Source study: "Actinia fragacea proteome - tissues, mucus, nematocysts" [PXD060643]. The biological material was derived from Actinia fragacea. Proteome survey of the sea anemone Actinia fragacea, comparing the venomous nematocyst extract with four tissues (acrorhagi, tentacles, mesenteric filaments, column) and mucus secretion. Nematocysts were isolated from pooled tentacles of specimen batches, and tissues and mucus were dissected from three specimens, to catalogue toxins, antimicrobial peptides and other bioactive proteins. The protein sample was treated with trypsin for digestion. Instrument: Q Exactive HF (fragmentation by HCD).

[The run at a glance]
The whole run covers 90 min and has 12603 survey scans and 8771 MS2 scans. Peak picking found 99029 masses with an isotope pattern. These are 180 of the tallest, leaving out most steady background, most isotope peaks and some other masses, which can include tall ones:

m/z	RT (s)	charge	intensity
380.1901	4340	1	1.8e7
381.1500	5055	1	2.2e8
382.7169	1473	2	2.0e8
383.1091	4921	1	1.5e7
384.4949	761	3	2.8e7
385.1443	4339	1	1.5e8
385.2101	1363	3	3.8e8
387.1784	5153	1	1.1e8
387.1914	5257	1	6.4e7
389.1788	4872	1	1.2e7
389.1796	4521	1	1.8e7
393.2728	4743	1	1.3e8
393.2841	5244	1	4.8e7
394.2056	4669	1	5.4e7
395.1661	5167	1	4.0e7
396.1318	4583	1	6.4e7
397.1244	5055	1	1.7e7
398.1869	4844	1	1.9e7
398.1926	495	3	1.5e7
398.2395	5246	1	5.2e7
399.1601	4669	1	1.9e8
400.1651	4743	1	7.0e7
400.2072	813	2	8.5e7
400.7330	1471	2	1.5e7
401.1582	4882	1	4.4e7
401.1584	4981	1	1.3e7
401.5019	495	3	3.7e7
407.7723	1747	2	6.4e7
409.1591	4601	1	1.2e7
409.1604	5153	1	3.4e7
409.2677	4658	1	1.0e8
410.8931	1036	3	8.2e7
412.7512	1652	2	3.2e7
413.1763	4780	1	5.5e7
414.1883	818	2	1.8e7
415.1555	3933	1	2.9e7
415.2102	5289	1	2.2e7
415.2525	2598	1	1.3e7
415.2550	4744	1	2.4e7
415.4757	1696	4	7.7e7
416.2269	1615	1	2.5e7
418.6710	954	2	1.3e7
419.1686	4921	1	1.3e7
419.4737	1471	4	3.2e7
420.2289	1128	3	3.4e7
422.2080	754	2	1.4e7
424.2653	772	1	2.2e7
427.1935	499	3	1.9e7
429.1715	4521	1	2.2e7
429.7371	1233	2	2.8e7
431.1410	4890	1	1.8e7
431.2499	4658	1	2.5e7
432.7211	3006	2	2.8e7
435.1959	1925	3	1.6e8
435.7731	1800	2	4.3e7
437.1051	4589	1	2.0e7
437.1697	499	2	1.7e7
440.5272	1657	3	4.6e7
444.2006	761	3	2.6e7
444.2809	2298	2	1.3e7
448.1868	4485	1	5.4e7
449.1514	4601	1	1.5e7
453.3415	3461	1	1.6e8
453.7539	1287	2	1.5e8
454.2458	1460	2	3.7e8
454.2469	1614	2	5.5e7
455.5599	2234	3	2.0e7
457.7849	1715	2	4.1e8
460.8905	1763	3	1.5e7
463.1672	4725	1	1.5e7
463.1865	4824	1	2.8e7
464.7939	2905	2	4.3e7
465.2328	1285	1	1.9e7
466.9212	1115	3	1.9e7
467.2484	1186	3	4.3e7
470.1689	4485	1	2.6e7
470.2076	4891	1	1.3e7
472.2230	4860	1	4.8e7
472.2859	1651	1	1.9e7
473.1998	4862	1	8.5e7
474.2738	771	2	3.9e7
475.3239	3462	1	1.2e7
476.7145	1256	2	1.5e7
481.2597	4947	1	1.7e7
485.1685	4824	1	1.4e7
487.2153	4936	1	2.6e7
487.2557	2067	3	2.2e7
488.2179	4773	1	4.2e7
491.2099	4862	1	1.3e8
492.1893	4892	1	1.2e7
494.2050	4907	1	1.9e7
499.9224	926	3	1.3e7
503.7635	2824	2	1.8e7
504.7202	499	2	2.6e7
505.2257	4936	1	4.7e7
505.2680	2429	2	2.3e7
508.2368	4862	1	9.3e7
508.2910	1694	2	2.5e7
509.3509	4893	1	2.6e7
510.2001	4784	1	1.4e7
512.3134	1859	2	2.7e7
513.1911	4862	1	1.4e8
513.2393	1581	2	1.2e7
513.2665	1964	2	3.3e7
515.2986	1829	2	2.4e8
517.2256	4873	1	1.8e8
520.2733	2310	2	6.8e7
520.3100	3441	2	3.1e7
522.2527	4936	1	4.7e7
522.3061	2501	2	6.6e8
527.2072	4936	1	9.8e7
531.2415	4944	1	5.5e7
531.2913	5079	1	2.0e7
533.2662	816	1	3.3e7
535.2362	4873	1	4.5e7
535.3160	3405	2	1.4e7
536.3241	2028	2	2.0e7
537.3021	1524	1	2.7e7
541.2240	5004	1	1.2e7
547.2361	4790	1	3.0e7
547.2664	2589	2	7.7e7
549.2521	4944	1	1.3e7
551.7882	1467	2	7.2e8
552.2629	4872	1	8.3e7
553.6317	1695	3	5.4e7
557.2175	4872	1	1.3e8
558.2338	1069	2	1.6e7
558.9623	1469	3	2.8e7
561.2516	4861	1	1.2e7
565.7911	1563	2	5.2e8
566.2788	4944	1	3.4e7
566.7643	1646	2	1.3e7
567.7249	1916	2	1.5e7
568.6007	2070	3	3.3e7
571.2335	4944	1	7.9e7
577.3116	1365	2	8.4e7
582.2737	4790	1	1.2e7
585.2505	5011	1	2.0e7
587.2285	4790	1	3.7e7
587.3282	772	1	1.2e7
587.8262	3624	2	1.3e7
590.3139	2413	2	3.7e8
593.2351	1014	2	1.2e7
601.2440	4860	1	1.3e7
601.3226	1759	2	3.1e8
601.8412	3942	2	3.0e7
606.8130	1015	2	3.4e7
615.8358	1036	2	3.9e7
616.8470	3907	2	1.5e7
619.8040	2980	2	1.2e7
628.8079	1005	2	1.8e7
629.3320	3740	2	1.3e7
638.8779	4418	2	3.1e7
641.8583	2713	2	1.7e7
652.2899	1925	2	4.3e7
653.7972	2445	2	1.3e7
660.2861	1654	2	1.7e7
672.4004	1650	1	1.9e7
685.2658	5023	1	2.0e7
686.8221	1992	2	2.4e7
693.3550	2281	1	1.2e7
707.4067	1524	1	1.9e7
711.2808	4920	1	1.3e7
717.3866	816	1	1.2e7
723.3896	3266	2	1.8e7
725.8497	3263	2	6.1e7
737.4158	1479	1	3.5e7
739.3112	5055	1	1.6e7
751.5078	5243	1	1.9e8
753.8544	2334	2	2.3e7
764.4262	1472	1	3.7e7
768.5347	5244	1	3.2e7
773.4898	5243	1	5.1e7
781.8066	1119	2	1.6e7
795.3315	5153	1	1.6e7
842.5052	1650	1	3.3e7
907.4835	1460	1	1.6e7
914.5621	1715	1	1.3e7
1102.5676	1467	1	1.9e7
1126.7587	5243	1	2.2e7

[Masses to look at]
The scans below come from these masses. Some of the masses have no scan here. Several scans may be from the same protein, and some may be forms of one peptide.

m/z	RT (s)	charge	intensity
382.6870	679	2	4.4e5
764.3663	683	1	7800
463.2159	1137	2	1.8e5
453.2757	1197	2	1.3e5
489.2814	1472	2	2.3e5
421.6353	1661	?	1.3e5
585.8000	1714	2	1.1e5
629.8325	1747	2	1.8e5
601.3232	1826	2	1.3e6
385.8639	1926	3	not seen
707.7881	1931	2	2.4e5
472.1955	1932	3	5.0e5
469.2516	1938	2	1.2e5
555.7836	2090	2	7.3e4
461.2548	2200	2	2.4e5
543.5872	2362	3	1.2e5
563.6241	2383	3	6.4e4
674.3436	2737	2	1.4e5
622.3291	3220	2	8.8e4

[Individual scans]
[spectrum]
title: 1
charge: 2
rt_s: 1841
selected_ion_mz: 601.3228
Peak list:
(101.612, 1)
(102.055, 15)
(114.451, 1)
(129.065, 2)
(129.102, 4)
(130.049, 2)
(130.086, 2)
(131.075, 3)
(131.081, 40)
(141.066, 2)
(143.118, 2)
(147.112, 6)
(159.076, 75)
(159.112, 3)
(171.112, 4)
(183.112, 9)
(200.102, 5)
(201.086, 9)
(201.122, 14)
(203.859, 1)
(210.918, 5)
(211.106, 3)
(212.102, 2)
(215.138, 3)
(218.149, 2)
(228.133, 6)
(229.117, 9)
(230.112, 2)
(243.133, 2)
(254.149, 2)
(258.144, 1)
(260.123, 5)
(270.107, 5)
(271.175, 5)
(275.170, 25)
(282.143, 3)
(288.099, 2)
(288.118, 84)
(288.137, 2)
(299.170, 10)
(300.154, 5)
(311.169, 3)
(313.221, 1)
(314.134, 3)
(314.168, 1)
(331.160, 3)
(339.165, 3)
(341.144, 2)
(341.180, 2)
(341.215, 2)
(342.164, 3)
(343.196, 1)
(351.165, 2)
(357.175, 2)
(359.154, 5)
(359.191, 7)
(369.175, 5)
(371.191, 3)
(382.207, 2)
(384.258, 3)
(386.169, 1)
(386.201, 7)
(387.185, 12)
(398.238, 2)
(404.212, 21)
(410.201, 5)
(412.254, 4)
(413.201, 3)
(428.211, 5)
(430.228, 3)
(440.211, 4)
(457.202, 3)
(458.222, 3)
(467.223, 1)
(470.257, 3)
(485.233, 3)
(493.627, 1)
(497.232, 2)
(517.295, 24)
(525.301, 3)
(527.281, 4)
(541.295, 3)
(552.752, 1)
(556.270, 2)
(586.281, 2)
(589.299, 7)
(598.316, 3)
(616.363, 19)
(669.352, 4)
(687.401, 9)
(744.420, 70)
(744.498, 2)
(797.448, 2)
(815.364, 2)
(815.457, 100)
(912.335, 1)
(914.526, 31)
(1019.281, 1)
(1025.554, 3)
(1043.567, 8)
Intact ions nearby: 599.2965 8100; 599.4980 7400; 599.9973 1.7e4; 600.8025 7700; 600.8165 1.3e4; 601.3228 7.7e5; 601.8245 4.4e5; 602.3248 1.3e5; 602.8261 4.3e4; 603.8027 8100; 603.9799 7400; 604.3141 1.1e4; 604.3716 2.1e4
Peak identities: 815.457 y9, 288.118 b3, 159.076 b2, 744.420 y8, 131.081 a2, 914.526 y10, 275.170 y3, 517.295 y5, 404.212 y4, 616.363 y6, 102.055 immonium E, 201.122 y2-NH3, 387.185 b4, 299.170 int(VAGA), 687.401 y7, 201.086 int(AE), 229.117 int(EV), 1043.567 y11, 359.191 a4, 386.201 y4-H2O, 147.112 y1, 228.133 int(VAG), 300.154 int(AEV), 260.123 a3, 369.175 b4-H2O, 270.107 b3-H2O, 200.102 int(AGA), 440.211 b5-H2O, 171.112 int(VA), 129.102 y1-H2O, 215.138 int(IE-CO), 282.143 int(AEV-H2O), 458.222 b5, 430.228 a5, 371.191 int(AEVA), 211.106 int(EV-H2O), 1025.554 y11-H2O, 143.118 int(VA-CO), 130.086 y1-NH3, 357.175 int(EVAG), 218.149 y2, 243.133 int(IE), 586.281 b7, 129.065 int(AG), 141.066 b2-H2O, 341.215 int(GAVI), 797.448 y9-H2O, 497.232 b6-H2O, 258.144 y3-NH3
Best hit: SAEVAGAVIEGAK
Match probability: 99%
From: DELTA-actitoxin-Afr1b (P0DUW8, Actinia fragacea)

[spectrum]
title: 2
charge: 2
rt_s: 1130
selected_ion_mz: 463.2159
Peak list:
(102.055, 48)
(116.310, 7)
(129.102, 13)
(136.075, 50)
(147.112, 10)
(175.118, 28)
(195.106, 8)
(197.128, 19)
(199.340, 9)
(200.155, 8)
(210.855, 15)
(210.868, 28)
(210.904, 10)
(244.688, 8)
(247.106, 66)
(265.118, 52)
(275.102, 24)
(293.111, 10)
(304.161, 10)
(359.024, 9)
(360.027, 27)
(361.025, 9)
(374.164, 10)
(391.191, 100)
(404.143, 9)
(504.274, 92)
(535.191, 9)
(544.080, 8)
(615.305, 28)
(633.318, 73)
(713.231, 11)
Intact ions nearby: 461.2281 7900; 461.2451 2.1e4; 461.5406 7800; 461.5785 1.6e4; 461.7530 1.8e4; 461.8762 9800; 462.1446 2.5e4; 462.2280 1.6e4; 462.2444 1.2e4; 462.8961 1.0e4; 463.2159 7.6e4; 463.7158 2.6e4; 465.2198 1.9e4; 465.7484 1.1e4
Peak identities: 391.191 y3, 504.274 y4, 633.318 y5, 265.118 a2, 136.075 immonium Y, 102.055 immonium E, 175.118 y1, 615.305 y5-H2O, 275.102 b2-H2O, 374.164 y3-NH3, 304.161 y2, 293.111 b2, 404.143 b3-H2O
Best hit: YEEISER
Match probability: 95%
From: Tropomyosin-like (LOC116303629, A0A6P8IPS3, Actinia tenebrosa)

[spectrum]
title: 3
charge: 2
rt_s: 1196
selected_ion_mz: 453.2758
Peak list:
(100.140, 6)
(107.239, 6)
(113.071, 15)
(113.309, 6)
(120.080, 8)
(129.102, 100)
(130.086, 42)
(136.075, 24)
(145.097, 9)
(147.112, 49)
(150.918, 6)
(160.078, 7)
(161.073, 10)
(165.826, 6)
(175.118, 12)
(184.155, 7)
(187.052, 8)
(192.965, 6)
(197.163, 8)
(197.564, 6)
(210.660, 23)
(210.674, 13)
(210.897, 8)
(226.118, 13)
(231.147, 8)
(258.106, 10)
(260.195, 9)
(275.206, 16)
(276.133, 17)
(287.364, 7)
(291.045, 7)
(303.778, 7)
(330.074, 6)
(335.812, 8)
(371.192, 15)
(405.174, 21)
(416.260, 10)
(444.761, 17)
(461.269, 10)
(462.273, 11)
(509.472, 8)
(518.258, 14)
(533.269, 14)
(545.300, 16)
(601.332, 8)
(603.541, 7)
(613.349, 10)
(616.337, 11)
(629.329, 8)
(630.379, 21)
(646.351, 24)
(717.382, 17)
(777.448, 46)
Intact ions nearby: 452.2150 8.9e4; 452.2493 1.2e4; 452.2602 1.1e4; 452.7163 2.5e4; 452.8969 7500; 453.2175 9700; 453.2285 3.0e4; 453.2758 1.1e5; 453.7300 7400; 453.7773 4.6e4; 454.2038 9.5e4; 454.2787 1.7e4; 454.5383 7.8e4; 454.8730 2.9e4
Peak identities: 129.102 y1-H2O, 147.112 y1, 777.448 y6, 130.086 y1-NH3, 646.351 b5, 630.379 y5, 405.174 int(FQE), 444.761 prec-NH3++, 371.192 int(QEL), 533.269 b4, 518.258 int(FQEL), 613.349 y5-NH3, 260.195 y2, 629.329 b5-NH3, 120.080 immonium F
Best hit: KFQELIK
Match probability: 98%
From: Uncharacterized protein LOC116300680 isoform X1 (LOC116300680, A0A6P8IFD1, Actinia tenebrosa)

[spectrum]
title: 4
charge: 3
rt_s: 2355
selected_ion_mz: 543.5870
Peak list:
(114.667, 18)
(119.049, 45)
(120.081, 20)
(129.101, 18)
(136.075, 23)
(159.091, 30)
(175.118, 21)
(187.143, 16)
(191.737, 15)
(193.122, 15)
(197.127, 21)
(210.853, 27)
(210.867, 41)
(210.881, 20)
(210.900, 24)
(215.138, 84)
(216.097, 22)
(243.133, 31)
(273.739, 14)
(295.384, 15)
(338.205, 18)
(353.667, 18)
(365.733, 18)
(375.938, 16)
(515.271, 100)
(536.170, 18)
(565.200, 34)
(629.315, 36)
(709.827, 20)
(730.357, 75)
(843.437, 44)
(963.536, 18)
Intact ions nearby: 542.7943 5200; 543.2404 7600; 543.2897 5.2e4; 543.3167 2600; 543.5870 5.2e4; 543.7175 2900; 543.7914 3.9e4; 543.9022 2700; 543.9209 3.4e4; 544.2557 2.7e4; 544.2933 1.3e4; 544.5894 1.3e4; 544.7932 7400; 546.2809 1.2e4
Peak identities: nothing assigned
Best hit: unassigned

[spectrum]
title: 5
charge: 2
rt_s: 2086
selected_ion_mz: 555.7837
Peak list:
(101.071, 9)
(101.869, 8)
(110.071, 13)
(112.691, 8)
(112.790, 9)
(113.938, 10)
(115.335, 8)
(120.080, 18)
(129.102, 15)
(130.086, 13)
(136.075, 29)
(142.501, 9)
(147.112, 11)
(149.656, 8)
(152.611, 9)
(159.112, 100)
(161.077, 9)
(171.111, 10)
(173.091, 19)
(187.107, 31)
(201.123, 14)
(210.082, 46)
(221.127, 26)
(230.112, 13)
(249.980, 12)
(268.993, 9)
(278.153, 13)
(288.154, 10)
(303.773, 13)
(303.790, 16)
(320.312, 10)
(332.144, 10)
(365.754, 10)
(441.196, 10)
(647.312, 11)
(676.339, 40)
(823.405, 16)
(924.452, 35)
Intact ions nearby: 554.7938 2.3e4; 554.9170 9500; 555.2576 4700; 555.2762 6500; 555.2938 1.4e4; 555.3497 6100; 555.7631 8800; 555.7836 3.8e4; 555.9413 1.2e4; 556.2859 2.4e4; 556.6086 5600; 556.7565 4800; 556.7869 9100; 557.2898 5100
Peak identities: 159.112 a2, 676.339 y6, 924.452 y8, 187.107 b2, 120.080 immonium F, 823.405 y7, 129.102 y1-H2O, 201.123 int(VT), 130.086 y1-NH3, 278.153 y2, 147.112 y1, 288.154 b3
Best hit: SVTFNANVMK
Match probability: 99%
From: Uncharacterized protein LOC116300680 isoform X1 (LOC116300680, A0A6P8IFD1, Actinia tenebrosa)

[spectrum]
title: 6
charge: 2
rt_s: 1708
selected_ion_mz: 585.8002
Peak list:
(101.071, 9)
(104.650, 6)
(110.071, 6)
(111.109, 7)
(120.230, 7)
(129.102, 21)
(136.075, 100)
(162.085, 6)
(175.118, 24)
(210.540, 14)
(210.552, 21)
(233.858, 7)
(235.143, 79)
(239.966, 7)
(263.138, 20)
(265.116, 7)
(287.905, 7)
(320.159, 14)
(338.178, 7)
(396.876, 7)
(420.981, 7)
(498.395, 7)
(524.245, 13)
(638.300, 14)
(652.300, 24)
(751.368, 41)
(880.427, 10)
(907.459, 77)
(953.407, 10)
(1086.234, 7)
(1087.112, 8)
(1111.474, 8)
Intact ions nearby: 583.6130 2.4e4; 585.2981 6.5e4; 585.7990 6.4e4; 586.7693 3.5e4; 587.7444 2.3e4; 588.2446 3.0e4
Peak identities: 136.075 immonium Y, 235.143 a2, 907.459 y8, 751.368 y6, 652.300 y5, 175.118 y1, 263.138 b2, 320.159 b3, 524.245 y4, 101.071 immonium Q, 338.178 y2
Best hit: YVGVVQGEYR at M+1
Match probability: 99%
From: Uncharacterized protein LOC116300680 isoform X1 (LOC116300680, A0A6P8IFD1, Actinia tenebrosa)

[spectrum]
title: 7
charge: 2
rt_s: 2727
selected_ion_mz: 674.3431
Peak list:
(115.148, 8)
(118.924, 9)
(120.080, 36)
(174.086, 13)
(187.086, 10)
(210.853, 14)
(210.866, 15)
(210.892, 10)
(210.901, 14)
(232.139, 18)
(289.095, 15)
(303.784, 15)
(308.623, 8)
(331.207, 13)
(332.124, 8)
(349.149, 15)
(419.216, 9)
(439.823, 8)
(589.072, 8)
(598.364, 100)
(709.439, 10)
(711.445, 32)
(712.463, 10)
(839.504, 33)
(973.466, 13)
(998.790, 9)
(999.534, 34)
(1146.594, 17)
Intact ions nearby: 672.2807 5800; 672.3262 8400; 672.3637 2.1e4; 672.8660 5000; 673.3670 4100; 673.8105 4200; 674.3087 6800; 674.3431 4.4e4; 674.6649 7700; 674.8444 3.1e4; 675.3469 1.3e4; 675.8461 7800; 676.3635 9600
Peak identities: 598.364 y6, 120.080 immonium F, 999.534 y9, 839.504 y8, 711.445 y7, 232.139 y2, 1146.594 y10, 289.095 int(C(cam)Q), 349.149 b3, 331.207 y3, 174.086 a2, 332.124 b3-NH3
Best hit: NSFC(cam)QLPAVVGR
Match probability: 99%
From: Actinia tenebrosa protease inhibitors (A0A6P8HC43, Actinia tenebrosa)

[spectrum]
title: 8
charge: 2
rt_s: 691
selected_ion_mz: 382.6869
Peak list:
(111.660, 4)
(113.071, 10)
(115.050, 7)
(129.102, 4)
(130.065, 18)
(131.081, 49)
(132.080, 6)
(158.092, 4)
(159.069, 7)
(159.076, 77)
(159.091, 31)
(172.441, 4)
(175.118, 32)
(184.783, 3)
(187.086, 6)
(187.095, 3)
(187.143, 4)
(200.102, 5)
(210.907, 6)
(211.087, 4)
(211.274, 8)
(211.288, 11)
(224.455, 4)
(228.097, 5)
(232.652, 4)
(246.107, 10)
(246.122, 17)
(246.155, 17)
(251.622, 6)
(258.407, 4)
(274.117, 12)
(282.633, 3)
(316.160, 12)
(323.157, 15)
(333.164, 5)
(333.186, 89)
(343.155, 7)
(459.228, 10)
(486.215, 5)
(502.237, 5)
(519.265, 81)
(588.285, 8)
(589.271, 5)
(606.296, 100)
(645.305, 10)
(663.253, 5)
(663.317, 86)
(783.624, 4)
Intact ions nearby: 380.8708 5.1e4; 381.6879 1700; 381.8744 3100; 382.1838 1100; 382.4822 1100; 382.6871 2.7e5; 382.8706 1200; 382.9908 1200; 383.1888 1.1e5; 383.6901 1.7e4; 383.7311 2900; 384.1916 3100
Peak identities: 606.296 y5, 333.186 y3, 519.265 y4, 159.076 b2, 131.081 a2, 159.091 immonium W, 246.155 y2, 246.122 int(SW-CO), 274.117 int(SW), 316.160 y3-NH3, 246.107 b3, 588.285 y5-H2O, 251.622 y4-NH3++, 589.271 y5-NH3, 228.097 b3-H2O, 502.237 y4-NH3
Best hit: ASSWSRA
Match probability: 90%
From: Uncharacterized protein LOC116288135 isoform X1 (LOC116288135, A0A6P8H2V5, Actinia tenebrosa)

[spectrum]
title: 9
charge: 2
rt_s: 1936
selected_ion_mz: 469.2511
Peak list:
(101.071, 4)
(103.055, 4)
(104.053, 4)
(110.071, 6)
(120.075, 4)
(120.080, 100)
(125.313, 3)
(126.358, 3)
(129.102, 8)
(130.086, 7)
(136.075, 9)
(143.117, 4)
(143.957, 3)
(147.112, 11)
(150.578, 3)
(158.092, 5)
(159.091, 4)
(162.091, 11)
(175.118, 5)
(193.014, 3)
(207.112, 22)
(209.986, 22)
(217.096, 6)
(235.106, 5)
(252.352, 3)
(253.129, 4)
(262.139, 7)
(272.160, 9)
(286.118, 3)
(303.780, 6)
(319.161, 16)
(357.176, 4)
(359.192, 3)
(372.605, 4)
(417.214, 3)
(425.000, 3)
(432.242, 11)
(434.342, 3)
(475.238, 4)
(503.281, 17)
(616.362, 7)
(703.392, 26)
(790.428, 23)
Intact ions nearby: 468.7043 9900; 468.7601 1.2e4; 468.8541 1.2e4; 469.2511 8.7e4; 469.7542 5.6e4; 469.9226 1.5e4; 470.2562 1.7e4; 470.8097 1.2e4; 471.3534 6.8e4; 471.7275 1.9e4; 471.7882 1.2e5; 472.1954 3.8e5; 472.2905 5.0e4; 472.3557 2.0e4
Peak identities: 120.080 immonium F, 703.392 y7, 790.428 y8, 207.112 a2, 503.281 y5, 319.161 y3, 147.112 y1, 432.242 y4, 272.160 int(SLA), 129.102 y1-H2O, 130.086 y1-NH3, 616.362 y6, 262.139 y2, 217.096 b2-H2O, 235.106 b2, 357.176 int(ALGD), 359.192 int(SSLA), 417.214 b4-H2O
Best hit: FSSLALGDK
Match probability: 99%
From: Uncharacterized protein LOC116300680 isoform X1 (LOC116300680, A0A6P8IFD1, Actinia tenebrosa)

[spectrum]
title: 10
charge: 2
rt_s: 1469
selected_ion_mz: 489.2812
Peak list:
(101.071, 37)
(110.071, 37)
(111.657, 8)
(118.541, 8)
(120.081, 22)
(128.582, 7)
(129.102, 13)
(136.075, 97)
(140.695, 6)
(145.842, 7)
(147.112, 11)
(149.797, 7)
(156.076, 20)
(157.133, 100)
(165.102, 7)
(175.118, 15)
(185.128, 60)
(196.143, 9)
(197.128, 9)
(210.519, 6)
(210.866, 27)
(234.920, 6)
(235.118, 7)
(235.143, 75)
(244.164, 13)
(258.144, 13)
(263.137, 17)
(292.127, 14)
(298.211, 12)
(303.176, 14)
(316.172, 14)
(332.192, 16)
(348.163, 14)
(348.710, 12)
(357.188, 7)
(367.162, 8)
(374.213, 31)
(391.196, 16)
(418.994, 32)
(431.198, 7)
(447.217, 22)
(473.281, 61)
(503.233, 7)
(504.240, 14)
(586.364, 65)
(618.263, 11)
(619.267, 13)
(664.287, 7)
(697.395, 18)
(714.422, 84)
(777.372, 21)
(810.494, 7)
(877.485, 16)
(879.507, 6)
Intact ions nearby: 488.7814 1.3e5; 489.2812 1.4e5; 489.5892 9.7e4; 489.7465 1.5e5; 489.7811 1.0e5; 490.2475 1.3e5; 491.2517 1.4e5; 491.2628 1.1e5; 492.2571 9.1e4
Peak identities: 136.075 immonium Y, 714.422 y6, 235.143 a2, 586.364 y5, 473.281 y4, 101.071 immonium Q, 374.213 y3, 697.395 y6-NH3, 263.137 b2, 877.485 y7, 391.196 b3, 175.118 y1, 292.127 int(YQ), 303.176 y2, 357.188 y3-NH3
Best hit: VYQIVAQR at M+1
Match probability: 99%
From: Uncharacterized protein LOC116300680 isoform X1 (LOC116300680, A0A6P8IFD1, Actinia tenebrosa)

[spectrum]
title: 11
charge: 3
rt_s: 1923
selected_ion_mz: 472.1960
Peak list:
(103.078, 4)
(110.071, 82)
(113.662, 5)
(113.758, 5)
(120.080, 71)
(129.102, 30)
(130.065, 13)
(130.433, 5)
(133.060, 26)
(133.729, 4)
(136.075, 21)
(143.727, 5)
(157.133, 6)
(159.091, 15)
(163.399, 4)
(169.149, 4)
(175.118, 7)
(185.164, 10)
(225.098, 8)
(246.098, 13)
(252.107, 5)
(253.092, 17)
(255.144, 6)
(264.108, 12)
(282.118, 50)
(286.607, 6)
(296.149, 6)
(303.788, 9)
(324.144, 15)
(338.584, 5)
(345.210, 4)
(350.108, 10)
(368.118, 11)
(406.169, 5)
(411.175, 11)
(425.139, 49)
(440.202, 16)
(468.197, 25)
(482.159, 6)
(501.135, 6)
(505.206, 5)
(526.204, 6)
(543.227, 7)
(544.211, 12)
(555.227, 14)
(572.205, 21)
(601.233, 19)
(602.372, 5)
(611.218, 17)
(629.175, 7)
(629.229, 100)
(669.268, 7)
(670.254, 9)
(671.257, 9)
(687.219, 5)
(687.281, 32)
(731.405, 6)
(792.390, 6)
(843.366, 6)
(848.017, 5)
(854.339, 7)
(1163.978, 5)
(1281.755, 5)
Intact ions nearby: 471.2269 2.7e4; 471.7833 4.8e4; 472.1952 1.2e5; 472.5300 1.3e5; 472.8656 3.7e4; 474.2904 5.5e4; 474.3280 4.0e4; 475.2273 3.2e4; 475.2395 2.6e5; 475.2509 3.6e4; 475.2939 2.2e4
Peak identities: 629.229 b6, 110.071 immonium H, 120.080 immonium F, 282.118 int(GSH), 425.139 b4, 687.281 y6, 133.060 y1, 468.197 int(GSHW), 572.205 b5, 601.233 a6, 253.092 b2, 611.218 b6-H2O, 159.091 immonium W, 324.144 int(HW), 264.108 int(GSH-H2O), 544.211 a5, 368.118 b3, 411.175 int(SHW), 350.108 b3-H2O, 670.254 y6-NH3, 225.098 a2, 543.227 y4, 669.268 y6-H2O, 854.339 b9-H2O, 286.607 b5++, 526.204 y4-NH3, 296.149 int(HW-CO), 843.366 y8, 406.169 y3, 505.206 b10++
Best hit: HDDGFGVGSHWSN
Match probability: 99%
From: Uncharacterized protein LOC116289070 (LOC116289070, A0A6P8H8J2, Actinia tenebrosa)

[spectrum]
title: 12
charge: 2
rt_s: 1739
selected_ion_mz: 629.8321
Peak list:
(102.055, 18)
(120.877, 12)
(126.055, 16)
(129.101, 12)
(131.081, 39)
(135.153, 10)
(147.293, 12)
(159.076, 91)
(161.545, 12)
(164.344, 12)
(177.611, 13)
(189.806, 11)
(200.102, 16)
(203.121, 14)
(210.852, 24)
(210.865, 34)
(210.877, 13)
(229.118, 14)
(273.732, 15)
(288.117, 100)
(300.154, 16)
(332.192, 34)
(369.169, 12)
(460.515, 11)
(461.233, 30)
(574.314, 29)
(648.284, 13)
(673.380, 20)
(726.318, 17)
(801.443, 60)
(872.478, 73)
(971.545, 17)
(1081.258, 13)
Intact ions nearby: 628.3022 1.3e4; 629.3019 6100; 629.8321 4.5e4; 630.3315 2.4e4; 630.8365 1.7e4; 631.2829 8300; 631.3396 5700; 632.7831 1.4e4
Peak identities: 288.117 b3, 159.076 b2, 872.478 y9, 801.443 y8, 131.081 a2, 332.192 y3, 461.233 y4, 574.314 y5, 673.380 y6, 102.055 immonium E, 971.545 y10, 300.154 int(AEV), 200.102 int(AGA), 229.118 int(EV)
Best hit: SAEVAGAVIEGAK(cam)
Match probability: 30%
Next best: SAEVAGAVIE(cam)GAK [15%]
From: DELTA-actitoxin-Afr1b (P0DUW8, Actinia fragacea), if the peptide is right

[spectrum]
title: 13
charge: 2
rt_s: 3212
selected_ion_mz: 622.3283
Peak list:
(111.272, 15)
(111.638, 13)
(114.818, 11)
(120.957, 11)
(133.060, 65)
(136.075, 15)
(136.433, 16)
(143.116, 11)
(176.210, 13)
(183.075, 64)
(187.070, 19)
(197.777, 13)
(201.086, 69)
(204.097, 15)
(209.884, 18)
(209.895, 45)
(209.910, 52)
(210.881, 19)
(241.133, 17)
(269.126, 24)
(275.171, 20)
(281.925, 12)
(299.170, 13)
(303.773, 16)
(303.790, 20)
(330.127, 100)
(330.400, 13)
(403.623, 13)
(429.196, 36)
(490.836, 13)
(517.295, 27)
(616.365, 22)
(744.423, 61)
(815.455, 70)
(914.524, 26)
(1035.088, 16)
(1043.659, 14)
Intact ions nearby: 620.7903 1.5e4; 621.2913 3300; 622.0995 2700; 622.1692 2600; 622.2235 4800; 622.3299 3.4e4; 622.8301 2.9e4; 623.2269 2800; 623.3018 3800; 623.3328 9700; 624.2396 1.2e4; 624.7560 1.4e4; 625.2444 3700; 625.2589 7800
Relative to scan 1, the neutral mass is about 42.01 Da heavier. Recurring here: that scan's y3, y5, y6, y8, y9 and y10. Moved by the same mass: scan 1's b2 to 201.086, b3 to 330.127, b4 to 429.196.
Peak identities: 330.127 b3, 815.455 y9, 201.086 b2, 183.075 b2-H2O, 744.423 y8, 429.196 b4, 517.295 y5, 914.524 y10, 616.365 y6, 275.171 y3, 187.070 int(EG), 299.170 int(VAGA)
Best hit: (ac)-SAEVAGAVIEGAK
Match probability: 99%
From: DELTA-actitoxin-Afr1b (P0DUW8, Actinia fragacea)

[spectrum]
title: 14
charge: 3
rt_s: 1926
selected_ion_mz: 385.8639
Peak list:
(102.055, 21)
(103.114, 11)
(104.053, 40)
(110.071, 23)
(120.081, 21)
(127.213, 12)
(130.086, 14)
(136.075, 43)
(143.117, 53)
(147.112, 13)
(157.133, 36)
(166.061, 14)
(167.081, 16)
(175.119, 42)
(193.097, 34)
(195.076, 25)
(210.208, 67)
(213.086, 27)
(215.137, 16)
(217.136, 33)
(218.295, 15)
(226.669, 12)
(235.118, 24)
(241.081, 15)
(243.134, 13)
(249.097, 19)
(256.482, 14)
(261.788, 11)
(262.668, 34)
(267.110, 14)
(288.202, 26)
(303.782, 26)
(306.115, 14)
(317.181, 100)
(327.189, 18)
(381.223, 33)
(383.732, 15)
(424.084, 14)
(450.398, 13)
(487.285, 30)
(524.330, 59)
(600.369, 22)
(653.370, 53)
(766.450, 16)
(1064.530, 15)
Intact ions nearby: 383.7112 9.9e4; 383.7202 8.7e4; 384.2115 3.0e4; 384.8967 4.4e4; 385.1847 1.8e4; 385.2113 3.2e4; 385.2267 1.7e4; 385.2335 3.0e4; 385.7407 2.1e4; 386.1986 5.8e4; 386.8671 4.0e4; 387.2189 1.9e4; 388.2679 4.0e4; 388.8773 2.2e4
Peak identities: 524.330 y4, 653.370 y5, 175.119 y1, 104.053 immonium M, 262.668 y4++, 288.202 y2, 110.071 immonium H, 102.055 a1, 327.189 y5++, 766.450 y6, 241.081 b2-H2O, 383.732 y6++
Best hit: EEMIEHVLR
Match probability: 99%
From: Uncharacterized protein LOC116300680 isoform X1 (LOC116300680, A0A6P8IFD1, Actinia tenebrosa)

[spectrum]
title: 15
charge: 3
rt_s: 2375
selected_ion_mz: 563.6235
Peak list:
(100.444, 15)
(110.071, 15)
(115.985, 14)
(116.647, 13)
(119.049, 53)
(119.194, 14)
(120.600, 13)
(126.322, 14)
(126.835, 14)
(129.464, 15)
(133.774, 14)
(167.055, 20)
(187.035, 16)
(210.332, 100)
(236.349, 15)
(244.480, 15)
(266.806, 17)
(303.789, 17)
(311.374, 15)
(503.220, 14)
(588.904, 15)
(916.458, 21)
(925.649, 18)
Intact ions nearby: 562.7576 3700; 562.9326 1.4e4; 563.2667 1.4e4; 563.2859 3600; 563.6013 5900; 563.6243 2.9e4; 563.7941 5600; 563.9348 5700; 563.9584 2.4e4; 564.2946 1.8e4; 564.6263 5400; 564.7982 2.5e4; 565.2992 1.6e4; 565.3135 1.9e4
Peak identities: nothing assigned
Best hit: unidentified

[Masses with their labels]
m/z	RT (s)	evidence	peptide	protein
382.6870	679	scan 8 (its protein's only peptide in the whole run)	ASSWSRA	Uncharacterized protein LOC116288135 isoform X1 (A0A6P8H2V5) (rests on one peptide)
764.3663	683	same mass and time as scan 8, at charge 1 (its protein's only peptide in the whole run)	ASSWSRA	Uncharacterized protein LOC116288135 isoform X1 (A0A6P8H2V5) (rests on one peptide)
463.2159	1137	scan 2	YEEISER	Tropomyosin-like (A0A6P8IPS3)
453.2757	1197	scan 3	KFQELIK	Uncharacterized protein LOC116300680 isoform X1 (A0A6P8IFD1)
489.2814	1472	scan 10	VYQIVAQR at M+1	Uncharacterized protein LOC116300680 isoform X1 (A0A6P8IFD1)
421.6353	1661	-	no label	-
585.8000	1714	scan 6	YVGVVQGEYR at M+1	Uncharacterized protein LOC116300680 isoform X1 (A0A6P8IFD1)
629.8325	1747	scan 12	SAEVAGAVIEGAK(cam) (only a guess)	DELTA-actitoxin-Afr1b (P0DUW8), if the peptide is right
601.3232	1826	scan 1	SAEVAGAVIEGAK	DELTA-actitoxin-Afr1b (P0DUW8)
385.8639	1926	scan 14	EEMIEHVLR	Uncharacterized protein LOC116300680 isoform X1 (A0A6P8IFD1)
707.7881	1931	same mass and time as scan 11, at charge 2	HDDGFGVGSHWSN	Uncharacterized protein LOC116289070 (A0A6P8H8J2)
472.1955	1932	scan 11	HDDGFGVGSHWSN	Uncharacterized protein LOC116289070 (A0A6P8H8J2)
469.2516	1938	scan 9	FSSLALGDK	Uncharacterized protein LOC116300680 isoform X1 (A0A6P8IFD1)
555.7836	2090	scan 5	SVTFNANVMK	Uncharacterized protein LOC116300680 isoform X1 (A0A6P8IFD1)
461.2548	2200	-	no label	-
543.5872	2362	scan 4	no label	-
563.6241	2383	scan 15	no label	-
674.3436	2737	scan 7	NSFC(cam)QLPAVVGR	Actinia tenebrosa protease inhibitors (A0A6P8HC43)
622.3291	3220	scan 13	(ac)-SAEVAGAVIEGAK	DELTA-actitoxin-Afr1b (P0DUW8)

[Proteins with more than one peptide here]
- Scans 3, 5, 6, 9, 10 and 14: 6 peptides of Uncharacterized protein LOC116300680 isoform X1 (LOC116300680, A0A6P8IFD1, Actinia tenebrosa). These scans cover residues 421-429, 1013-1020, 1359-1368, 1842-1851, 2833-2841 and 3418-3424 of its 4885 residues.